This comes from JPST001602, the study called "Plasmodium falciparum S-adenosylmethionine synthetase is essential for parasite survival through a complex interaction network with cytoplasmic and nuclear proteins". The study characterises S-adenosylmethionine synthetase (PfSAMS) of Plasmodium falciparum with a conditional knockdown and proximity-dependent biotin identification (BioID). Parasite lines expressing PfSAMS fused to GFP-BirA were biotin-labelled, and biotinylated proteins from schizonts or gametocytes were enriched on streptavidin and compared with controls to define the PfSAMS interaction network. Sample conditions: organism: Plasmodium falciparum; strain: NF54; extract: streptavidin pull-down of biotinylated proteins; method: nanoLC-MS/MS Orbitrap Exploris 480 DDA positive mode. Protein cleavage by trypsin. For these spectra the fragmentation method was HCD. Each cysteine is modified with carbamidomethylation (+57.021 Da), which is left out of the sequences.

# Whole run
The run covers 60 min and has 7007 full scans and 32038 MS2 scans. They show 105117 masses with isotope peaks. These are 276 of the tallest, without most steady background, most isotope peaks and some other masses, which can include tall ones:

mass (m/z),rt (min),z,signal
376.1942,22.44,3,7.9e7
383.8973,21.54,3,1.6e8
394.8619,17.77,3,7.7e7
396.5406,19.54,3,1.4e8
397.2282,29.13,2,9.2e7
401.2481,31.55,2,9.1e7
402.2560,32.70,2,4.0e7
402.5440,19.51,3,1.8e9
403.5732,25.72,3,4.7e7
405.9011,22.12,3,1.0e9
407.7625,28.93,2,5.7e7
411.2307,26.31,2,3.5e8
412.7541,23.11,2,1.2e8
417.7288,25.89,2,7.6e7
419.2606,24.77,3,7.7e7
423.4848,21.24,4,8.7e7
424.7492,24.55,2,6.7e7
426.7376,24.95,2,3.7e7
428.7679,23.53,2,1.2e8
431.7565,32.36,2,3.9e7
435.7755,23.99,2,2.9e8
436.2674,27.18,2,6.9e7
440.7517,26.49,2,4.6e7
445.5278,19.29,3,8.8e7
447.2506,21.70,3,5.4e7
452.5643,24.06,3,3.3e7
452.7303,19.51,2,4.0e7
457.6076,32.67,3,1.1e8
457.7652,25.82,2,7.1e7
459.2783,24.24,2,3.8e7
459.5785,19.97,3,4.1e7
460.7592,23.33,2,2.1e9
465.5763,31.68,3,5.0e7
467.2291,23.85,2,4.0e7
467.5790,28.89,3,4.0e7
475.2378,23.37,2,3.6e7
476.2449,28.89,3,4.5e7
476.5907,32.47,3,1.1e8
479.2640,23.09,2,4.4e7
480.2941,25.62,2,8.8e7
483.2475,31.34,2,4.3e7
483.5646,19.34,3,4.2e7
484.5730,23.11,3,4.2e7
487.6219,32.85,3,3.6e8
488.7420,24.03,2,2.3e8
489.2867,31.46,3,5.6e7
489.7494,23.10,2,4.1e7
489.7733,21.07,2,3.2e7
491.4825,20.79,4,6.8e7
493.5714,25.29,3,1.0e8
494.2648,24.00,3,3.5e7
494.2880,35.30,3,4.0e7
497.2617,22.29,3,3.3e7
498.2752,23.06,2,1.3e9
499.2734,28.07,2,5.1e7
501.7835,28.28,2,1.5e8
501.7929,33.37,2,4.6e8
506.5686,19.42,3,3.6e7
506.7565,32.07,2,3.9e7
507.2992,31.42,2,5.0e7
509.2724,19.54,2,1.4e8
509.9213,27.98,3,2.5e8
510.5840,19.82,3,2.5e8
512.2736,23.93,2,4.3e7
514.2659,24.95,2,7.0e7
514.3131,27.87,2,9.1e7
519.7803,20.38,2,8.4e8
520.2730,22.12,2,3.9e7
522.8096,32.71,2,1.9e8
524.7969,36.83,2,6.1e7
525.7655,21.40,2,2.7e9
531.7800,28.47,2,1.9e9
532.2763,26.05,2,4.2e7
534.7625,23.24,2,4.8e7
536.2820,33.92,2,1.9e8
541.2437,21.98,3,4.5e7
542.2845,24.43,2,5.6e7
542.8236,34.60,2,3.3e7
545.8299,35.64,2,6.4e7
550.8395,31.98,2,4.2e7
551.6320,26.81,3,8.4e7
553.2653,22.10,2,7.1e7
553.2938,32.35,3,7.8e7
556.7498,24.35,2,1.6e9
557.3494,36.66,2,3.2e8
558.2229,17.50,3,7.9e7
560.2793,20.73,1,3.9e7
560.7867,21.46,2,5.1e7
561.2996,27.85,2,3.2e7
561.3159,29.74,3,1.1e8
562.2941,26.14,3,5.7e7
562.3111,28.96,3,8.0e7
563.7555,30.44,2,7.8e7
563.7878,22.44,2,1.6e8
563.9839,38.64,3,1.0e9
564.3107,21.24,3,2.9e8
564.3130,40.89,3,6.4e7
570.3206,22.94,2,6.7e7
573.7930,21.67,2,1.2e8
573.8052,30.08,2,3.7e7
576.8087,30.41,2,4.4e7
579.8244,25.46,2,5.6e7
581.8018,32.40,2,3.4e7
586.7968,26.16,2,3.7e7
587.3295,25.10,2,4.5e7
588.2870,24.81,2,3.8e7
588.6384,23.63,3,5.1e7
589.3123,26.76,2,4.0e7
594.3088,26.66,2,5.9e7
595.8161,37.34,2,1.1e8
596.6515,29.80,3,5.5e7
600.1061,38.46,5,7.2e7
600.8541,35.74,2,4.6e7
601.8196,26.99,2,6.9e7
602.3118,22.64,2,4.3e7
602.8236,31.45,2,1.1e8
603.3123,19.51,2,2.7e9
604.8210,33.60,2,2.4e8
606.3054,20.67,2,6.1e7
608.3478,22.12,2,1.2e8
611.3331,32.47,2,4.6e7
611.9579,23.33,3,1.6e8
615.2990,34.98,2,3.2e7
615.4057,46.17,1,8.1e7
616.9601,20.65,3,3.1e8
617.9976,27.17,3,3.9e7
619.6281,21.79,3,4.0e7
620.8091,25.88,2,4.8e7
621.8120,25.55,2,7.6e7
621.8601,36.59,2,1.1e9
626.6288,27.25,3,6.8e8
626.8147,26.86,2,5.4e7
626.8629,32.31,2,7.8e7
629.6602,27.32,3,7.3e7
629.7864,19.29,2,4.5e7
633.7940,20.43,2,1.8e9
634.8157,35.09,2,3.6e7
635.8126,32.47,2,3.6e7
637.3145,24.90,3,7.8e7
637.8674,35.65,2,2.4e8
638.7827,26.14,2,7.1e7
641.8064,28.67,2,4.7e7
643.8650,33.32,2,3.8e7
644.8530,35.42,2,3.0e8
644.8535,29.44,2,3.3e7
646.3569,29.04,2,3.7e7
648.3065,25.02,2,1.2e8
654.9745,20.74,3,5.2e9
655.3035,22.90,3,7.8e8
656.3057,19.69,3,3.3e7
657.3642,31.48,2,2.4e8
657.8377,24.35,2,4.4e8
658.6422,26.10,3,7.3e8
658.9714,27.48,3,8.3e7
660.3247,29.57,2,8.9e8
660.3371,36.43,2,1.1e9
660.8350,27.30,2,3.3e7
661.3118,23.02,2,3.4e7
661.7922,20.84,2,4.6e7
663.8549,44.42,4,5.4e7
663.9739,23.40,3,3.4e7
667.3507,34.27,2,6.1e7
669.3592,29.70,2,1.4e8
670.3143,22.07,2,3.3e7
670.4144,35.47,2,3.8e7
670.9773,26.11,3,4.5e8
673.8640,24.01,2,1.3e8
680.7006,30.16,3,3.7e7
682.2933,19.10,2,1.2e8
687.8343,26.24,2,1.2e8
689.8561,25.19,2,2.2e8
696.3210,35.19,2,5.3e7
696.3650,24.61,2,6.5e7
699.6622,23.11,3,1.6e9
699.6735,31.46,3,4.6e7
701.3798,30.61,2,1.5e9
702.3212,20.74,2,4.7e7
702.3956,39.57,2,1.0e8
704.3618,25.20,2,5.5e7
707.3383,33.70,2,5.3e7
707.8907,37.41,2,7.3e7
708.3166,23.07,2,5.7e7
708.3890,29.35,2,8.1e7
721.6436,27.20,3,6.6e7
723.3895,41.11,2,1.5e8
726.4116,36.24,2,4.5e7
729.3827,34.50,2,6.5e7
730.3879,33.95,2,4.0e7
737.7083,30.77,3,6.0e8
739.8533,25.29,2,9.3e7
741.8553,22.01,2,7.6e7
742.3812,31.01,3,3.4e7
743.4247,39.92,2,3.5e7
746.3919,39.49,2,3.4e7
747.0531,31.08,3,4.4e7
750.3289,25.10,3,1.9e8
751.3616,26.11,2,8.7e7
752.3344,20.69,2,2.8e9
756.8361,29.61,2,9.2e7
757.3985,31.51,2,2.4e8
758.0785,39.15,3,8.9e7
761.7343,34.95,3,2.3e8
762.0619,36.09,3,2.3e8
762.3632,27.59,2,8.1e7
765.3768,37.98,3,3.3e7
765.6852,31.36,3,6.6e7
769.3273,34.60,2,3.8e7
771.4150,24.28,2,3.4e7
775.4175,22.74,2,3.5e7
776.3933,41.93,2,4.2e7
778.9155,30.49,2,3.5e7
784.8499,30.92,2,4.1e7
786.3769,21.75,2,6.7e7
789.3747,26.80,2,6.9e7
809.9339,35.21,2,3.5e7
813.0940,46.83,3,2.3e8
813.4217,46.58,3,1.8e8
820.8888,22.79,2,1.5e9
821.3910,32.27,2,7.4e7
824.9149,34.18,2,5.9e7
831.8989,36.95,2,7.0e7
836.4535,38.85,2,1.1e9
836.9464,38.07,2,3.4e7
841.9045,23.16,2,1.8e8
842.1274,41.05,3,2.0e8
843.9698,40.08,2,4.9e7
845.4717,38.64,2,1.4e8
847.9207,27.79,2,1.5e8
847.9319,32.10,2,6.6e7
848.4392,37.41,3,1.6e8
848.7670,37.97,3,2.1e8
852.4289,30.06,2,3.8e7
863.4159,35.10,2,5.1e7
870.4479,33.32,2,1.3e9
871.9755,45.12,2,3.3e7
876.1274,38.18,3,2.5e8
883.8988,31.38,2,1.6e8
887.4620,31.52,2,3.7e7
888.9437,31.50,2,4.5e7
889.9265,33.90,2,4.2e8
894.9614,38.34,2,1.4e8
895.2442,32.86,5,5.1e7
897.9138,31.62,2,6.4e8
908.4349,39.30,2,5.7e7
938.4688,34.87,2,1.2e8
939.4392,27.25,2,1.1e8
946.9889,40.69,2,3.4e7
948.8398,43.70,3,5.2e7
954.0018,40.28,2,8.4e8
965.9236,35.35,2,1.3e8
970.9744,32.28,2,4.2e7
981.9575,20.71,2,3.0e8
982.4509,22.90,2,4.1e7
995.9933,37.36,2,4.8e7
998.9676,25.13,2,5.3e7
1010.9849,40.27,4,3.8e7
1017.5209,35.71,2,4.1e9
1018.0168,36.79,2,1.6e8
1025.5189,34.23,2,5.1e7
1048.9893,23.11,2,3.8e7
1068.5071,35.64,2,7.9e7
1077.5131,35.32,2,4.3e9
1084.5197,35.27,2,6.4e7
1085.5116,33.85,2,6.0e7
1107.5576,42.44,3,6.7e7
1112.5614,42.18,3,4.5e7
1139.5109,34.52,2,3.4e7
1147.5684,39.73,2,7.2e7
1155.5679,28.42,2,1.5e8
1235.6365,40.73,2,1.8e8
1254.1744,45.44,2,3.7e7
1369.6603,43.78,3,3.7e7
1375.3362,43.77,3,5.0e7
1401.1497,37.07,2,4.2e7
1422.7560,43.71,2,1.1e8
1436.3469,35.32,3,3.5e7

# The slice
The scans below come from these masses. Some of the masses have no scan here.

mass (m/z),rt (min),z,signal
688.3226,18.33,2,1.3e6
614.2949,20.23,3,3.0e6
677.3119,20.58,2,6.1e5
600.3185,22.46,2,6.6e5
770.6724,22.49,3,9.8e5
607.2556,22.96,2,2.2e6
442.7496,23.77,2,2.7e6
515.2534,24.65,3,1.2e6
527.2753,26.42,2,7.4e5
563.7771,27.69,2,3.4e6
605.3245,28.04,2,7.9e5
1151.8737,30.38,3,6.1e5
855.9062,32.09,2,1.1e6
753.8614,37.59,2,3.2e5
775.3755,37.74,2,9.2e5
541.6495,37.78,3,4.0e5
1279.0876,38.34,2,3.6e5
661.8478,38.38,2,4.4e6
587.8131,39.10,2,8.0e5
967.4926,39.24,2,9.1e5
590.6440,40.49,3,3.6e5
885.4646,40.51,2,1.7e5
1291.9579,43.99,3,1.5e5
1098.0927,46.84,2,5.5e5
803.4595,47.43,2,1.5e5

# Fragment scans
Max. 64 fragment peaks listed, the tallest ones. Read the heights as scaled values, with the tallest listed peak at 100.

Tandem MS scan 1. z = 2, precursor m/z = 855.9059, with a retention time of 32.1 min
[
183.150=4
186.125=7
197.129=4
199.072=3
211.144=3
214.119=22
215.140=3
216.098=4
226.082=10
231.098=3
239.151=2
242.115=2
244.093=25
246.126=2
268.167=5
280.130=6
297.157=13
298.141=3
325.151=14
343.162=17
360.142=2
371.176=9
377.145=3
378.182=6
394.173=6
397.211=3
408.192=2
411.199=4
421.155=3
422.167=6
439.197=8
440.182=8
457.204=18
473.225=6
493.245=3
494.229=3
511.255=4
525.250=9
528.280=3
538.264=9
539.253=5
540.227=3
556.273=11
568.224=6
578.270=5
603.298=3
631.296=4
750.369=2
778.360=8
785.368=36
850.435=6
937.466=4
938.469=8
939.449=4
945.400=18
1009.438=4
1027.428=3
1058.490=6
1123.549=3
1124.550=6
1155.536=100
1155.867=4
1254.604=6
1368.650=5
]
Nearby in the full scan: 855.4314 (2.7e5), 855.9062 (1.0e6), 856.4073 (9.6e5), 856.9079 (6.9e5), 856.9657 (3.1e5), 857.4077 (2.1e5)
Fragment assignments:
378.182: y3+ +CAK
525.250: y4+ +F
785.368: y6+ +PY
945.400: y7+ +C
1058.490: y8+ +I
1155.536: y9+ +P
578.270: y9++
1254.604: y10+ +V
1368.650: y11+ +N
244.093: b2+ +EN
343.162: b3+ +V
457.204: b4+ +N
556.273: b5+ +V
226.082: b2-H2O+
325.151: b3-H2O+
439.197: b4-H2O+
440.182: b4-NH3+
538.264: b5-H2O+
539.253: b5-NH3+
216.098: a2+
528.280: a5+
183.150: PI-CO internal
186.125: NV-CO internal
197.129: VP internal
211.144: PI internal
214.119: NV internal
371.176: PIC internal
408.192: PYF internal
421.155: CPY internal
568.224: CPYF internal
631.296: PICPY internal
778.360: PICPYF internal
Possible sequences:
- ENVNVPICPYFCAK: secure

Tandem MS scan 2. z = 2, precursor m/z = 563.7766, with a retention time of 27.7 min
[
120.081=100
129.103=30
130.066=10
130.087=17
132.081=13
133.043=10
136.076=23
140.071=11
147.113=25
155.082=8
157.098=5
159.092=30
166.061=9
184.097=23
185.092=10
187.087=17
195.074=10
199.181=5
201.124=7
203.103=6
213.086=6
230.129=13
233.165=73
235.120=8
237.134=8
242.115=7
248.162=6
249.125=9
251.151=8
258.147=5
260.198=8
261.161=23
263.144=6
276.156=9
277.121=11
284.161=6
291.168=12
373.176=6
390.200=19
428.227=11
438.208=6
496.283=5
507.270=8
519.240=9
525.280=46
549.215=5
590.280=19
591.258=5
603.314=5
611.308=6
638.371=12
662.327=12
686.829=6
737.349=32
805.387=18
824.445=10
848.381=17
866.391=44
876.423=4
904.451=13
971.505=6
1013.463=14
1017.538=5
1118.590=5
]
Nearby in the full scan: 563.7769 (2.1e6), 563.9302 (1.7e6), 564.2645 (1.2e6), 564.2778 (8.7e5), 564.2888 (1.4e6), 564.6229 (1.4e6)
Fragment assignments:
147.113: y1+ +K
276.156: y2+ +E
519.240: y4+ +EN
590.280: y5+ +A
866.391: y7+ +EF
1013.463: y8+ +F
261.161: b2+ +LF
390.200: b3+ +E
737.349: b6+ +FAE
129.103: y1-H2O+
130.087: y1-NH3+
258.147: y2-H2O+
373.176: y3-NH3+
848.381: y7-H2O+
233.165: a2+
249.125: FE-CO internal
277.121: FE internal
120.081: Imm-F
Possible sequences:
- LFEFAENEK: secure
Probable second peptide in the scan: ETSPGSCFWLPHGSK (3+), giving y3+ 291.168, y4+ 428.227, y5+ 525.280, y7+ 824.445

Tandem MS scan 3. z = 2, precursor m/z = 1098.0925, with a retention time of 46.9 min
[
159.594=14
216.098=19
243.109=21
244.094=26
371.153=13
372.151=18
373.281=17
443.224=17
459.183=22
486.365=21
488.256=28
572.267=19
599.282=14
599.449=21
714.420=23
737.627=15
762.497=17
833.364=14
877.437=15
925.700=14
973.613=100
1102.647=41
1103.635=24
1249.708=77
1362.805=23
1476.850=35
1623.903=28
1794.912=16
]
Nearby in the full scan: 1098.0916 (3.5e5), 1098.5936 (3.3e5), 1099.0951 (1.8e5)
Fragment assignments:
373.281: y3+ +LLK
486.365: y4+ +I
599.449: y5+ +L
973.613: y8+ +PNY
1102.647: y9+ +E
1249.708: y10+ +F
1362.805: y11+ +L
1476.850: y12+ +N
1623.903: y13+ +F
443.224: b4+
572.267: b5+ +E
833.364: b7+ +FN
216.098: SQ internal
243.109: QN internal
244.094: NE internal
372.151: QNE internal
459.183: SQNE internal
714.420: PNYLIL internal
Possible sequences:
- ISQNEFNLFEPNYLILLK: secure

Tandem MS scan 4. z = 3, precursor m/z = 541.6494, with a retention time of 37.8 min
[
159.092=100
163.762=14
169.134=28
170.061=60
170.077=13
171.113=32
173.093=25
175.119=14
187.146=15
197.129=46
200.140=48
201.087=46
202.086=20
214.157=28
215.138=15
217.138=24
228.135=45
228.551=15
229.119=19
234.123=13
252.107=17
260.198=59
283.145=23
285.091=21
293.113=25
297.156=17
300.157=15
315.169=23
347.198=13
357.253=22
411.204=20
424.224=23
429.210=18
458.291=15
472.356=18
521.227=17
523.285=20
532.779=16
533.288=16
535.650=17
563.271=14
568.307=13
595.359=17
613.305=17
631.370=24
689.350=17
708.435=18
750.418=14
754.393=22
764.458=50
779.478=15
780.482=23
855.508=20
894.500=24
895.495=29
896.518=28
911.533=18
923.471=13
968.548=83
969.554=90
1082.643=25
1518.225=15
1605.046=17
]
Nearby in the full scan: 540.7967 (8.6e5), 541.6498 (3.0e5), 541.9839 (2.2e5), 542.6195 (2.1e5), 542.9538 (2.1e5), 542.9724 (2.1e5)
Fragment assignments:
260.198: y2+ +IK
357.253: y3+ +P
458.291: y4+ +T
595.359: y5+ +H
708.435: y6+ +L
855.508: y7+ +F
969.554: y8+ +N
1082.643: y9+ +I
424.224: b4-H2O+
523.285: b5-H2O+
750.418: b7-H2O+
214.157: a2+
535.650: precursor-H2O+++
300.157: AEV internal
Possible sequences:
- QLAEVINFLHTPIK: secure

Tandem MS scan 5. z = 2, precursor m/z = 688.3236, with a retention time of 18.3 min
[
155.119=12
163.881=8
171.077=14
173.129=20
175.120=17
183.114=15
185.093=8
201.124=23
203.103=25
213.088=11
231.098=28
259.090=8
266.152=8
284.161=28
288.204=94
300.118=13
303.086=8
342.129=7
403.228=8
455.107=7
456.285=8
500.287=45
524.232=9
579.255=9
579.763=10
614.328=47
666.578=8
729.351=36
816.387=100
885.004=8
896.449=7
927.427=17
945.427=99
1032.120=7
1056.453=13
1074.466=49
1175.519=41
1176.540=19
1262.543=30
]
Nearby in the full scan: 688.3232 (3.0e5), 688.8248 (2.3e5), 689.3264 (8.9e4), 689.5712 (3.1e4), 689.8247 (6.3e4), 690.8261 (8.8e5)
Fragment assignments:
175.120: y1+ +R
288.204: y2+ +L
403.228: y3+ +D
500.287: y4+ +P
614.328: y5+ +N
729.351: y6+ +D
816.387: y7+ +S
945.427: y8+ +E
1074.466: y9+ +E
1175.519: y10+ +T
1262.543: y11+ +S
201.124: b2+ +LS
927.427: y8-H2O+
1056.453: y9-H2O+
579.255: y10-H2O++
183.114: b2-H2O+
284.161: b3-H2O+
173.129: a2+
185.093: PD-CO internal
203.103: TE-CO internal
213.088: PD internal
231.098: TE internal
Possible sequences:
- LSTEESDNPDLR: secure

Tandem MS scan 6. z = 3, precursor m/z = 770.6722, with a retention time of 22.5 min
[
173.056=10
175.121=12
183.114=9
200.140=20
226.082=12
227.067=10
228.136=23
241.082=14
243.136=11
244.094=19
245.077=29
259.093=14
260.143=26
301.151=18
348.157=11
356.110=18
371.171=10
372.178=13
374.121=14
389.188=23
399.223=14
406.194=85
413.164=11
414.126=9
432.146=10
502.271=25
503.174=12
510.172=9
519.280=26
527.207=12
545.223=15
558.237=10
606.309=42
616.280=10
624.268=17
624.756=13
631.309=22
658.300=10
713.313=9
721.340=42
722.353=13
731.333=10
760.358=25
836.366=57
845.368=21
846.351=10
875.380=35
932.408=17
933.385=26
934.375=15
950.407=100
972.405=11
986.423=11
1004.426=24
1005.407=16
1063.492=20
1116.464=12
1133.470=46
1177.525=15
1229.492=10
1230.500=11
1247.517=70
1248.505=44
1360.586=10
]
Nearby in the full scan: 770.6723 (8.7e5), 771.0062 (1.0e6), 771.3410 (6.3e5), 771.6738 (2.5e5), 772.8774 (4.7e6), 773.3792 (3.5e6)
Fragment assignments:
406.194: y4+
519.280: y5+ +L
606.309: y6+ +S
721.340: y7+ +D
836.366: y8+ +D
950.407: y9+ +N
1063.492: y10+ +L
1177.525: y11+ +N
260.143: b2+ +MK
389.188: b3+ +E
502.271: b4+ +L
631.309: b5+ +E
760.358: b6+ +E
875.380: b7+ +D
1004.426: b8+ +E
1133.470: b9+ +E
1247.517: b10+ +N
624.268: b10++
1360.586: b11+ +L
932.408: y9-H2O+
933.385: y9-NH3+
371.171: b3-H2O+
986.423: b8-H2O+
558.237: b9-H2O++
1229.492: b10-H2O+
1230.500: b10-NH3+
173.056: GD internal
200.140: NL-CO internal
226.082: EN-H2O internal
227.067: ED-H2O internal
228.136: NL internal
241.082: EE-H2O internal
243.136: EL internal
244.094: EN internal
245.077: ED internal
259.093: EE internal
301.151: KGD internal
356.110: EED-H2O internal
372.178: ELE internal
374.121: EED internal
Possible sequences:
- MKELEEDEENLNDDSLKGDS: secure

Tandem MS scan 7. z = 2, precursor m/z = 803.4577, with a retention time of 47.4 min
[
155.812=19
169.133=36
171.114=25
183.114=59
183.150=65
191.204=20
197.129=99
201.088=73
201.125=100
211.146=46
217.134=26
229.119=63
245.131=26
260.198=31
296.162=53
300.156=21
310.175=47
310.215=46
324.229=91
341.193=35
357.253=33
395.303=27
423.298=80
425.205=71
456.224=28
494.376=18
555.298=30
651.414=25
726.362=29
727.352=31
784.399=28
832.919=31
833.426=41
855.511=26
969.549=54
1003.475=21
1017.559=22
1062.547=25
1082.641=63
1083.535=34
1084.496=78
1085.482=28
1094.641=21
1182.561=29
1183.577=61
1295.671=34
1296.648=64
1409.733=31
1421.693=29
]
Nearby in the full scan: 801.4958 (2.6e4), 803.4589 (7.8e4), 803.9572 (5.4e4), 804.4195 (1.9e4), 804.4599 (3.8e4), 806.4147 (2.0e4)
Compared with scan 4, this peptide measures about 17.03 Da lighter. Recurring here: scan 4's y2+, y3+, y7+, y8+ and y9+.
Fragment assignments:
260.198: y2+ +IK
357.253: y3+ +P
855.511: y7+
969.549: y8+ +N
1082.641: y9+ +I
296.162: b3+ +(pyro)-QLA
425.205: b4+ +E
197.129: a2+
300.156: AEV internal
Possible sequences:
- (pyro)-QLAEVINFLHTPIK: secure

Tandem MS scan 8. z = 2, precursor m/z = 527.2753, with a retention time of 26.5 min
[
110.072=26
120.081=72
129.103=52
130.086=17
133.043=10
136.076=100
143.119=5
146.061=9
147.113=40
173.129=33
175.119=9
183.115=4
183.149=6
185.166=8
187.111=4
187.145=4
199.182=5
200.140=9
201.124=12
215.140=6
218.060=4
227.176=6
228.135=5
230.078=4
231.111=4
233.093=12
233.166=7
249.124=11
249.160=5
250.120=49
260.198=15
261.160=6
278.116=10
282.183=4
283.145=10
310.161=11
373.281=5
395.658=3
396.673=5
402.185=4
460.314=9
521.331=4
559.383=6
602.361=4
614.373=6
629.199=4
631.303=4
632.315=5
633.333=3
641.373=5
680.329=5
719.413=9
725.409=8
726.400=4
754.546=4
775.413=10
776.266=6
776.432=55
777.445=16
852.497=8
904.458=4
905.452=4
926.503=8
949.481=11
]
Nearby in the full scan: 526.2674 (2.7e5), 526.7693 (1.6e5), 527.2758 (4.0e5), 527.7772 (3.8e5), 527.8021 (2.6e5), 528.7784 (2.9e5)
Fragment assignments:
147.113: y1+ +K
260.198: y2+ +L
373.281: y3+ +L
460.314: y4+ +S
559.383: y5+ +V
719.413: y6+ +C
776.432: y7+ +G
278.116: b2+ +NY
129.103: y1-H2O+
130.086: y1-NH3+
250.120: a2+
133.043: Imm-C(cam)
136.076: Imm-Y
Possible sequences:
- NYGCVSLLK: secure

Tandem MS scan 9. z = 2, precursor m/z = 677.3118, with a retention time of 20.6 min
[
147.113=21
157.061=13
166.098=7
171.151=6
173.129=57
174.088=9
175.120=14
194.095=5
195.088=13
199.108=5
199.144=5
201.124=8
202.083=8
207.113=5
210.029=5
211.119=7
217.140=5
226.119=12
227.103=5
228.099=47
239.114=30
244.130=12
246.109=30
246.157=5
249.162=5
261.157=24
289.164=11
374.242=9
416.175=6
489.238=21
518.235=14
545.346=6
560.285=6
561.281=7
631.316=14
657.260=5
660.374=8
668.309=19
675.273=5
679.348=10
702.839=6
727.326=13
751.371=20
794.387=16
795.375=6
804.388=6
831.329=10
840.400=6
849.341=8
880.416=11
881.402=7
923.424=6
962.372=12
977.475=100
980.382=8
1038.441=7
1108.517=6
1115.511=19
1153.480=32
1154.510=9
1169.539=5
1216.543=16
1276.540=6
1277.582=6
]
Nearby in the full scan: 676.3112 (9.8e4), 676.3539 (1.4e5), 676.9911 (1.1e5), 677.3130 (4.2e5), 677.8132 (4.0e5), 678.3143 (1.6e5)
Fragment assignments:
147.113: y1+ +K
261.157: y2+ +N
374.242: y3+ +L
679.348: y6+ +SSM
1115.511: y10+
239.114: b2+ +HT
675.273: b6+
849.341: b8+ +SS
980.382: b9+ +M
244.130: y2-NH3+
923.424: y8-H2O+
657.260: b6-H2O+
831.329: b8-H2O+
962.372: b9-H2O+
211.119: a2+
668.309: precursor-H2O++
Possible sequences:
- HTSSFDSSMLNK: secure

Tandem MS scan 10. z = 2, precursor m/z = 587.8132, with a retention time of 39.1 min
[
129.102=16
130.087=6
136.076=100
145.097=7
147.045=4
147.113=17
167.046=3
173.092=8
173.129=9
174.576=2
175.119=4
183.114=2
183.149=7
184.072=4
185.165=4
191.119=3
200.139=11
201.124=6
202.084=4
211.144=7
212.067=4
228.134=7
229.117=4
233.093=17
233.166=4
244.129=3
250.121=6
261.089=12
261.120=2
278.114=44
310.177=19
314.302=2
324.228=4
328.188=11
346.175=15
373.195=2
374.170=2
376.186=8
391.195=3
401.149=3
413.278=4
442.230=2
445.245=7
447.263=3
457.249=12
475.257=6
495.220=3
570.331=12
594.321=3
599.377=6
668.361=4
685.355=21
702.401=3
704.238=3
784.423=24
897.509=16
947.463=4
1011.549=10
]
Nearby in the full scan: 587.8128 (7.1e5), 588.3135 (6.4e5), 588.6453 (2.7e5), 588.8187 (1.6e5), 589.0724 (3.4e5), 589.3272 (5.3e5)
Fragment assignments:
147.113: y1+ +K
310.177: y2+ +Y
457.249: y3+ +F
570.331: y4+ +L
685.355: y5+ +D
784.423: y6+ +V
897.509: y7+ +I
1011.549: y8+ +N
278.114: b2+ +YN
391.195: b3+ +I
129.102: y1-H2O+
130.087: y1-NH3+
261.089: b2-NH3+
374.170: b3-NH3+
250.121: a2+
200.139: NI-CO internal
201.124: DL-CO internal
228.134: NI internal
229.117: DL internal
328.188: IVD internal
376.186: DLF internal
442.230: NIVD internal
475.257: VDLF internal
136.076: Imm-Y
Possible sequences:
- YNIVDLFYK: secure

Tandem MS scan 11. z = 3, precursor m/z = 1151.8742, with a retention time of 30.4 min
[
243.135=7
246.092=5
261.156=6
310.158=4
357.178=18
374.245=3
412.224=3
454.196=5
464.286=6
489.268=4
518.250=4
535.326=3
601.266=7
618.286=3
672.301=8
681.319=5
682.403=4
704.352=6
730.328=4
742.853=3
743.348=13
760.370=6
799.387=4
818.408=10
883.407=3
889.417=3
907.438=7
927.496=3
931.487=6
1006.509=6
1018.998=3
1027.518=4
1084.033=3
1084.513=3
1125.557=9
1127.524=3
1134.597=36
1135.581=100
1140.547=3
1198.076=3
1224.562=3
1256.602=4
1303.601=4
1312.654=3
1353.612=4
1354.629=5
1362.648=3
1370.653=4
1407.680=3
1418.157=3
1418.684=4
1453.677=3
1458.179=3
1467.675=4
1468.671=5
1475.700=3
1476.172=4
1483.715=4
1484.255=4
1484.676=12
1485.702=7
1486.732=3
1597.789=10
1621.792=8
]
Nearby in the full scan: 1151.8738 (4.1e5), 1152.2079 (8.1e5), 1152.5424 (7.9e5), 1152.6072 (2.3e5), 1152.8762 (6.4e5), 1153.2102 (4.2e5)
Fragment assignments:
261.156: y2+ +NK
374.245: y3+ +L
489.268: y4+ +D
704.352: y6+ +TN
818.408: y7+ +N
931.487: y8+ +I
1125.557: y10+ +GH
1256.602: y11+ +M
1370.653: y12+ +N
1484.676: y13+ +N
742.853: y13++
1597.789: y14+ +I
799.387: y14++
1084.033: y19++
1140.547: y20++ +L
1198.076: y21++ +D
1362.648: y24++ +TNN
1483.715: y26++ +NQ
243.135: b2+ +IE
357.178: b3+ +N
730.328: b6+ +MNQ
1353.612: y12-NH3+
1467.675: y13-NH3+
1303.601: y23-NH3++
1418.157: y25-NH3++
1468.671: y13-NH3+ isotope
Possible sequences:
- IENMNQTNNDLNNNNIINNMGHINTNDLNK: secure

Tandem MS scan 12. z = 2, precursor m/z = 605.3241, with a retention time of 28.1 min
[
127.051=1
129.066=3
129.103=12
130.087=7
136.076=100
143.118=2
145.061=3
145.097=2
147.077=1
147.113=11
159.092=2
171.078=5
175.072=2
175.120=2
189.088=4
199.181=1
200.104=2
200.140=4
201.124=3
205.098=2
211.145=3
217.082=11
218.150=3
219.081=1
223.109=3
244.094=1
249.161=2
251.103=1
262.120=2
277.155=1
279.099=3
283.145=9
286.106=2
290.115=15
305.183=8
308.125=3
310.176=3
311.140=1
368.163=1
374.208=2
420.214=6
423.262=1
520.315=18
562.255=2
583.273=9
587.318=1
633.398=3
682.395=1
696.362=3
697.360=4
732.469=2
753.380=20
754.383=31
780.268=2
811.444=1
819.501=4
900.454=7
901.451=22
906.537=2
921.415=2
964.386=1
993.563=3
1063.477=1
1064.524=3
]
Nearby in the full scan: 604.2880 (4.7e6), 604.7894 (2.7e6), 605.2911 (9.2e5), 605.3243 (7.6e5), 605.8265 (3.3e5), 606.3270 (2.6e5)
Fragment assignments:
147.113: y1+ +K
310.176: y2+ +Y
423.262: y3+ +L
520.315: y4+ +P
633.398: y5+ +I
732.469: y6+ +V
819.501: y7+ +S
906.537: y8+ +S
993.563: y9+ +S
217.082: b2+ +TD
129.103: y1-H2O+
130.087: y1-NH3+
286.106: b3-H2O+
189.088: a2+
147.077: SS-CO internal
175.072: SS internal
211.145: IP internal
249.161: LY-CO internal
277.155: LY internal
374.208: PLY internal
136.076: Imm-Y
Possible sequences:
- TDSSSVIPLYK: secure

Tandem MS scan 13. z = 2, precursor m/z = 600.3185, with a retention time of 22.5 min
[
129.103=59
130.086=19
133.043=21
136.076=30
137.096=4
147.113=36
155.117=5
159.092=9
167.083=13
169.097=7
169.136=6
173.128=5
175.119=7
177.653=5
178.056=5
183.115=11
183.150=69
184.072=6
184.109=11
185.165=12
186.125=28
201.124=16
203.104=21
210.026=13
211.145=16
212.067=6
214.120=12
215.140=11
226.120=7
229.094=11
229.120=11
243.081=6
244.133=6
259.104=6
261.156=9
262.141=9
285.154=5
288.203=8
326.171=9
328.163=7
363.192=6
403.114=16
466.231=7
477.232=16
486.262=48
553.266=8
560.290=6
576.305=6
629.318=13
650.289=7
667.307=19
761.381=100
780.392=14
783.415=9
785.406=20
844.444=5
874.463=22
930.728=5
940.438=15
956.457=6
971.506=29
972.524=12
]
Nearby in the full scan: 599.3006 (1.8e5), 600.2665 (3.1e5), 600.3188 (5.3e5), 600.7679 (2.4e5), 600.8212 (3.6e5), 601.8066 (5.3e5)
Fragment assignments:
147.113: y1+ +K
262.141: y2+ +D
363.192: y3+ +T
477.232: y4+ +N
576.305: y5+ +V
761.381: y7+ +GQ
874.463: y8+ +I
971.506: y9+ +P
486.262: y9++
229.120: b2+ +LD
326.171: b3+ +P
129.103: y1-H2O+
130.086: y1-NH3+
244.133: y2-H2O+
201.124: a2+
Possible sequences:
- LDPIGQVNTDK: secure
Probable second peptide in the scan: QMCINSGFDK (2+), giving y4+ 466.231, y5+ 553.266, y6+ 667.307, y7+ 780.392

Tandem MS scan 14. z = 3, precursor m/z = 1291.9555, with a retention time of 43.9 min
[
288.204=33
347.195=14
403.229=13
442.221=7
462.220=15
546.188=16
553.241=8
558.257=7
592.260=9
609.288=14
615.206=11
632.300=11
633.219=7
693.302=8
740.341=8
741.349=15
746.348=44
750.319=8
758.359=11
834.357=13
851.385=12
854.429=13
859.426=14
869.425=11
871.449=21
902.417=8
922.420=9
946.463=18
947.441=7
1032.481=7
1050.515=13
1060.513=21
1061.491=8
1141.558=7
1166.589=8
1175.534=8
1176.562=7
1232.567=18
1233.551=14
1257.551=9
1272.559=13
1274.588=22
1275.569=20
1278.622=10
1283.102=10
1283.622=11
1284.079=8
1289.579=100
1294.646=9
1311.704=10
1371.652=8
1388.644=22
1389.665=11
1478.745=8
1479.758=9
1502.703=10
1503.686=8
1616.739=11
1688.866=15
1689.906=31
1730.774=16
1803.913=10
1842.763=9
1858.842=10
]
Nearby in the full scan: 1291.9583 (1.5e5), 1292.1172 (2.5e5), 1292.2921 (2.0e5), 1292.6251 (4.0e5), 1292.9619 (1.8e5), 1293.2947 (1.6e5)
Fragment assignments:
288.204: y2+ +IR
403.229: y3+ +D
632.300: y5+ +ND
746.348: y6+ +N
859.426: y7+ +I
946.463: y8+ +S
1060.513: y9+ +N
1175.534: y10+ +D
1232.567: y11+ +G
1289.579: y12+ +G
1388.644: y13+ +V
1502.703: y14+ +N
1616.739: y15+ +N
1730.774: y16+ +N
1858.842: y17+ +Q
758.359: b7+
871.449: b8+ +I
1311.704: b12+
1272.559: y12-NH3+
741.349: b7-NH3+
854.429: b8-NH3+
1294.646: b12-NH3+
Possible sequences:
- SLISENNIINNVIDESFLQNNNVGGDNSINNDDIR: secure

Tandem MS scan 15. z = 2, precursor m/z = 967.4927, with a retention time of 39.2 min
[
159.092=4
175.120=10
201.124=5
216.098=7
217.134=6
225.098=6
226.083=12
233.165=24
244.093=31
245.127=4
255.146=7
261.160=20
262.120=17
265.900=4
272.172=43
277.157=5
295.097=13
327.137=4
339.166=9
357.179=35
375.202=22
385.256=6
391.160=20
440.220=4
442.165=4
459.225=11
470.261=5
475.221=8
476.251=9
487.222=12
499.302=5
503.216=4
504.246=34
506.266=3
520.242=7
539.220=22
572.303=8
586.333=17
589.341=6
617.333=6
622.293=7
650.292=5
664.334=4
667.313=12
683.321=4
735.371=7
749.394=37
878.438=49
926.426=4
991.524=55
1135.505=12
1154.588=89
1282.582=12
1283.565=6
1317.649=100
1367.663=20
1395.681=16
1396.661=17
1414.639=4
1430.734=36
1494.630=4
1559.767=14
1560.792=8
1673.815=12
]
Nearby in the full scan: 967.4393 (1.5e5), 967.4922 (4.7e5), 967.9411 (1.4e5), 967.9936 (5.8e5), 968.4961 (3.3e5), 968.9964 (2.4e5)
Fragment assignments:
175.120: y1+ +R
272.172: y2+ +P
385.256: y3+ +I
499.302: y4+ +N
586.333: y5+ +S
749.394: y6+ +Y
878.438: y7+ +E
991.524: y8+ +L
1154.588: y9+ +Y
1317.649: y10+ +Y
1430.734: y11+ +L
1559.767: y12+ +E
1673.815: y13+ +N
261.160: b2+ +IF
375.202: b3+ +N
504.246: b4+ +E
617.333: b5+ +L
255.146: y2-NH3+
487.222: b4-NH3+
926.426: b7-NH3+
233.165: a2+
476.251: a4+
216.098: NE-CO internal
226.083: NE-H2O internal
244.093: NE internal
262.120: FN internal
277.157: LY internal
327.137: YY internal
339.166: NEL-H2O internal
357.179: NEL internal
391.160: FNE internal
440.220: LYY internal
520.242: NELY internal
Possible sequences:
- IFNELYYLEYSNIPR: secure

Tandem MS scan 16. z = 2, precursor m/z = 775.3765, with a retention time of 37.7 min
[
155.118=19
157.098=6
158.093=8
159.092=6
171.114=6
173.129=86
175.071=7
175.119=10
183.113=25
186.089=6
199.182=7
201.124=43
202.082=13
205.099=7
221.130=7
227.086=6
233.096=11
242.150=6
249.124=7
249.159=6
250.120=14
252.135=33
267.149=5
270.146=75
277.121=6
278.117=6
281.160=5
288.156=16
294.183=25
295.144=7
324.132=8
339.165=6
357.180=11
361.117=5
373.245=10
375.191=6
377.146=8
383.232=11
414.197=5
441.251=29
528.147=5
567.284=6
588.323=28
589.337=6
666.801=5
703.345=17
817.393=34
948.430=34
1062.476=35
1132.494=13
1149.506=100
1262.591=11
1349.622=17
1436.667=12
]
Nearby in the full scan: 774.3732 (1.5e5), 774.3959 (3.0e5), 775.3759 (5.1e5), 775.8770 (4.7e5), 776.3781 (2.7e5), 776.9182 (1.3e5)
Fragment assignments:
294.183: y2+ +FK
441.251: y3+ +F
588.323: y4+ +F
703.345: y5+ +D
817.393: y6+ +N
948.430: y7+ +M
1062.476: y8+ +N
1149.506: y9+ +S
1262.591: y10+ +I
1349.622: y11+ +S
1436.667: y12+ +S
201.124: b2+ +LS
288.156: b3+ +S
666.801: y11-NH3++
183.113: b2-H2O+
270.146: b3-H2O+
383.232: b4-H2O+
173.129: a2+
175.071: SS internal
202.082: SN internal
267.149: FF-CO internal
295.144: FF internal
361.117: MND internal
375.191: SSIS internal
377.146: NDF internal
Possible sequences:
- LSSISNMNDFFFK: secure

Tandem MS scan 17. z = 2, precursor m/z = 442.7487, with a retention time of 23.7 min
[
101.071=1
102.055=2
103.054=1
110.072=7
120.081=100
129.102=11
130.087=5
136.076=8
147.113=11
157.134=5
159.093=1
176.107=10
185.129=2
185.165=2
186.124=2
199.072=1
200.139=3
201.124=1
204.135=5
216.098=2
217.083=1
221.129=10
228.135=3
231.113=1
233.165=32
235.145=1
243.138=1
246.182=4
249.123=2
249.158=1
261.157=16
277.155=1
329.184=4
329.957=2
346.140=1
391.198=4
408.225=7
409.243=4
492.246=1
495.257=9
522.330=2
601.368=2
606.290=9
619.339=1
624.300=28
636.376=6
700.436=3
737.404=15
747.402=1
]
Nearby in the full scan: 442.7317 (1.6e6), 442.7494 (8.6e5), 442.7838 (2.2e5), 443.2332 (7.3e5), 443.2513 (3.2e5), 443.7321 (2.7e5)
Fragment assignments:
147.113: y1+ +K
246.182: y2+ +V
409.243: y3+ +Y
522.330: y4+ +L
636.376: y5+ +N
249.123: b2+ +FT
129.102: y1-H2O+
130.087: y1-NH3+
619.339: y5-NH3+
231.113: b2-H2O+
346.140: b3-NH3+
221.129: a2+
200.139: NL-CO internal
216.098: TN internal
228.135: NL internal
249.158: LY-CO internal
277.155: LY internal
329.184: TNL internal
391.198: NLY internal
492.246: TNLY internal
120.081: Imm-F
136.076: Imm-Y
Possible sequences:
- FTNLYVK: secure

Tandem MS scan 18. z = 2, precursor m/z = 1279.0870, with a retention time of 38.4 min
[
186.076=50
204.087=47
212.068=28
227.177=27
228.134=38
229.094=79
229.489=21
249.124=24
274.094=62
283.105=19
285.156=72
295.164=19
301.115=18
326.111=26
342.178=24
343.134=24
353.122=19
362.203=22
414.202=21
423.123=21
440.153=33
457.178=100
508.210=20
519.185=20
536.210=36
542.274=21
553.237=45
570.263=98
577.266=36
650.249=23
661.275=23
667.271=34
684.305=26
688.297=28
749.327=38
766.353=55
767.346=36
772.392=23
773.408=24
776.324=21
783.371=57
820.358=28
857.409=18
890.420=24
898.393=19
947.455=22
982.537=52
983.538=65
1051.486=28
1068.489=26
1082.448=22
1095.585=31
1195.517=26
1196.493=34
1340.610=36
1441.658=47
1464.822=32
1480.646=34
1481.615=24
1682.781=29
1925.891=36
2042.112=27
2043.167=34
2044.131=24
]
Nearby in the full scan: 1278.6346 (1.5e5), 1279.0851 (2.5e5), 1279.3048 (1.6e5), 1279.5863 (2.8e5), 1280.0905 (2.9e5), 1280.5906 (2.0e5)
Fragment assignments:
295.164: y2+ +LY
229.094: b2+ +NN
343.134: b3+ +N
457.178: b4+ +N
570.263: b5+ +I
684.305: b6+ +N
783.371: b7+ +V
898.393: b8+ +D
1068.489: b10+ +GI
212.068: b2-NH3+
326.111: b3-NH3+
440.153: b4-NH3+
553.237: b5-NH3+
667.271: b6-NH3+
766.353: b7-NH3+
1051.486: b10-NH3+
283.105: EGN-H2O internal
285.156: GIN internal
301.115: EGN internal
342.178: NNI internal
Possible sequences:
- NNNNINVDGINNFDQYEGNLLY: probable

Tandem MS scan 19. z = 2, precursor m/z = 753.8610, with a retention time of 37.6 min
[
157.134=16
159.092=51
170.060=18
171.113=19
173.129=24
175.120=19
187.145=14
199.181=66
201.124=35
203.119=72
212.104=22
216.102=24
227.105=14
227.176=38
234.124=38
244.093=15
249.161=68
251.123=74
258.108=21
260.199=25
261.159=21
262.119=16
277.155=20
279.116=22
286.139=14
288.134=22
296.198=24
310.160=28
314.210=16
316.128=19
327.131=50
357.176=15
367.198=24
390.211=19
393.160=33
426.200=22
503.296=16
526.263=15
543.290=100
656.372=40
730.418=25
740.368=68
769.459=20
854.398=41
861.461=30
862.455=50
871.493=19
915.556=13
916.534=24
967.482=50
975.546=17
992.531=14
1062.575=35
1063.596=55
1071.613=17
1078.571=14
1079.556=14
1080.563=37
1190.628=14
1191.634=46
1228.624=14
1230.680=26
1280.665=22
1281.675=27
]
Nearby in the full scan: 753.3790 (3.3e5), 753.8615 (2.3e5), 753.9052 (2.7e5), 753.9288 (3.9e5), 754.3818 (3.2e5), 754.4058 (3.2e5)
Fragment assignments:
367.198: y3+ +YGK
740.368: y6+ +PEF
854.398: y7+ +N
967.482: y8+ +I
1228.624: y10+ +NF
279.116: b2+ +FM
393.160: b3+ +N
251.123: a2+
Possible sequences:
- FMNFINPEFYGK: secure
Probable second peptide in the scan: GDATVFFILPNQGK (2+), giving b3+ 244.093, y5+ 543.290, y6+ 656.372, y7+ 769.459, y9+ 1063.596

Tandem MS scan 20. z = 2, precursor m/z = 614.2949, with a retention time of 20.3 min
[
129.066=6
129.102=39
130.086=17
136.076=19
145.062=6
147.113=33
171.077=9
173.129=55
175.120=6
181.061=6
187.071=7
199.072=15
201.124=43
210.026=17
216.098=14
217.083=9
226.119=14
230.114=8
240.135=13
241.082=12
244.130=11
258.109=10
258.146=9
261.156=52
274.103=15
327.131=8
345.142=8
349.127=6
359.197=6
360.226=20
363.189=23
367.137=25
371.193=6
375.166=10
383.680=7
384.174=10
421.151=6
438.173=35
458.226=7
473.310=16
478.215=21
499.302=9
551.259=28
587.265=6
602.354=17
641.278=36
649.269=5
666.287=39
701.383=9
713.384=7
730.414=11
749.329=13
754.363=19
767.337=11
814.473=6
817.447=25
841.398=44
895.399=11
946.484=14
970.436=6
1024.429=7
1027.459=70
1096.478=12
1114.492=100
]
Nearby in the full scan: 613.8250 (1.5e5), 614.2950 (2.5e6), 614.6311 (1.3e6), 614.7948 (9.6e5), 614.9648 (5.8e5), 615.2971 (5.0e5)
Fragment assignments:
147.113: y1+ +K
363.189: y3+ +SE
478.215: y4+ +D
641.278: y5+ +Y
754.363: y6+ +L
841.398: y7+ +S
970.436: y8+ +E
1027.459: y9+ +G
1114.492: y10+ +S
201.124: b2+ +IS
258.146: b3+ +G
129.102: y1-H2O+
130.086: y1-NH3+
1096.478: y10-H2O+
240.135: b3-H2O+
173.129: a2+
145.062: SG internal
187.071: GE internal
199.072: ES-H2O internal
217.083: ES internal
274.103: SGE internal
136.076: Imm-Y
Possible sequences:
- ISGESLYDSEK: secure
Probable second peptide in the scan: DNHALDTQESQELVNK (3+), giving y2+ 261.156, y3+ 360.226, b3+ 367.137, b4+ 438.173, y4+ 473.310, b5+ 551.259, y5+ 602.354, b6+ 666.287, y6+ 730.414, b7+ 767.337, y7+ 817.447, b8+ 895.399, y8+ 946.484, b9+ 1024.429

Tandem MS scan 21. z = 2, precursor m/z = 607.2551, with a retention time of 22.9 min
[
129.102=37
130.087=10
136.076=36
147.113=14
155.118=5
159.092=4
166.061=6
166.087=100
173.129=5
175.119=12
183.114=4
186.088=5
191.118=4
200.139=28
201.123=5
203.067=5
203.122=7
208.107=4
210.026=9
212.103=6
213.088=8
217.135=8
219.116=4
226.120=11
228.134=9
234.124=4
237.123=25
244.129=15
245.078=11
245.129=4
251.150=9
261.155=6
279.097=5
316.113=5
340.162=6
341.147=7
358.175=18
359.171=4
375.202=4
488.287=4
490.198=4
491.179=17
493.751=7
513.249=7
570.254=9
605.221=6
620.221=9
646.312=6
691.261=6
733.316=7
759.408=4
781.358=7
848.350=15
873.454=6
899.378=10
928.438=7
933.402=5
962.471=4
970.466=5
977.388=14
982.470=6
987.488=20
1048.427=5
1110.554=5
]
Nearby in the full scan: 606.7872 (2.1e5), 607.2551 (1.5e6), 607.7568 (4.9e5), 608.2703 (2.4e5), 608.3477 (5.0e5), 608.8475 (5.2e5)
Fragment assignments:
166.087: y1+ +F
237.123: y2+ +A
244.129: b2+ +DK
358.175: b3+ +N
570.254: b5+ +PD
733.316: b6+ +Y
848.350: b7+ +D
977.388: b8+ +E
1048.427: b9+ +A
226.120: b2-H2O+
340.162: b3-H2O+
341.147: b3-NH3+
212.103: NP internal
213.088: PD internal
245.078: DE internal
279.097: DY internal
316.113: DEA internal
490.198: NPDY internal
491.179: PDYD internal
620.221: PDYDE internal
691.261: PDYDEA internal
136.076: Imm-Y
Possible sequences:
- DKNPDYDEAF: secure

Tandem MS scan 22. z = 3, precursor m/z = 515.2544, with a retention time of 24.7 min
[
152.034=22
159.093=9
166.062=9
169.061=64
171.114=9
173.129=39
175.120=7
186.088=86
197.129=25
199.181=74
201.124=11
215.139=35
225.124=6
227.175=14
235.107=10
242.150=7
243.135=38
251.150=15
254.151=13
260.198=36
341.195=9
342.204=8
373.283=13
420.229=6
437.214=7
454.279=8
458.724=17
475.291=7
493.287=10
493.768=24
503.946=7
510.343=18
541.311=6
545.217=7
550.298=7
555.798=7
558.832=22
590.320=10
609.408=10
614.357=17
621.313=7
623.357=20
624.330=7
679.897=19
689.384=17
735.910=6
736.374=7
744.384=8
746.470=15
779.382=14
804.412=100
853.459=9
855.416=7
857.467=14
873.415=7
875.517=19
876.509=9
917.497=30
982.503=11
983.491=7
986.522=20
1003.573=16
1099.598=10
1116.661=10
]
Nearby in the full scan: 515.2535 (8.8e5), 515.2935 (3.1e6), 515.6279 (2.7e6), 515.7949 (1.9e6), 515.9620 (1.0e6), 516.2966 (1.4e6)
Fragment assignments: no assignments
Possible sequences: unknown
Several fragments fit a peptide of similar m/z: GQIEIQEHVHLIK (3+), giving b2+ 186.088, y2+ 260.198, y3+ 373.283, y4+ 510.343, y5+ 609.408, y6+ 746.470, y8+ 1003.573

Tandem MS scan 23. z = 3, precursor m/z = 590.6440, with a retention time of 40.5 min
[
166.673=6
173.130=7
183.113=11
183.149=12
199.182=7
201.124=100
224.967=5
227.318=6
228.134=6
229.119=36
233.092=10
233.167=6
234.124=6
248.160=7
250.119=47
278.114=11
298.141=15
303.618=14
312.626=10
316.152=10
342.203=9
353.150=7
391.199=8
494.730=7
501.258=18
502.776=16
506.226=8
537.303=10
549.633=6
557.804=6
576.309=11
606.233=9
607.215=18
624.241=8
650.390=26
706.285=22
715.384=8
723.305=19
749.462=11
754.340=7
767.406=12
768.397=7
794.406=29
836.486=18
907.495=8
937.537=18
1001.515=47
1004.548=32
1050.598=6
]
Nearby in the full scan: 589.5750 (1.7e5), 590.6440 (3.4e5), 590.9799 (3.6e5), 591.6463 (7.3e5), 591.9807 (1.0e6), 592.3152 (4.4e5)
Fragment assignments:
794.406: y6+
907.495: y7+ +I
1004.548: y8+ +P
502.776: y8++
576.309: y9++ +F
278.114: b2+ +NY
391.199: b3+ +L
506.226: b4+ +D
250.119: a2+
342.203: LDI internal
Possible sequences:
- NYLDIFPIFEENKK: secure

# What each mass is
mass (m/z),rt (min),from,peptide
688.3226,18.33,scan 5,LSTEESDNPDLR
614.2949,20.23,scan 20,ISGESLYDSEK
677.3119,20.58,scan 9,HTSSFDSSMLNK
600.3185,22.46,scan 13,LDPIGQVNTDK
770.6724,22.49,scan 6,MKELEEDEENLNDDSLKGDS
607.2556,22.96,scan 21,DKNPDYDEAF
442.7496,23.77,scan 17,FTNLYVK
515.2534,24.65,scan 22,unassigned
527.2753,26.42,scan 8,NYGCVSLLK
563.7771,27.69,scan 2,LFEFAENEK
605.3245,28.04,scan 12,TDSSSVIPLYK
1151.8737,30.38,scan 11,IENMNQTNNDLNNNNIINNMGHINTNDLNK
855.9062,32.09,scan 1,ENVNVPICPYFCAK
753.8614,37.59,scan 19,FMNFINPEFYGK
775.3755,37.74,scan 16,LSSISNMNDFFFK
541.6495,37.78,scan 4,QLAEVINFLHTPIK
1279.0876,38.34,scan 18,NNNNINVDGINNFDQYEGNLLY
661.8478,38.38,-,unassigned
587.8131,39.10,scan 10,YNIVDLFYK
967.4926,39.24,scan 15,IFNELYYLEYSNIPR
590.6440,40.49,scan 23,NYLDIFPIFEENKK
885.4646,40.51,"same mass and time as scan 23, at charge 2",NYLDIFPIFEENKK
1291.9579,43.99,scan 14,SLISENNIINNVIDESFLQNNNVGGDNSINNDDIR
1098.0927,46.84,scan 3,ISQNEFNLFEPNYLILLK
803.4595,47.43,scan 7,(pyro)-QLAEVINFLHTPIK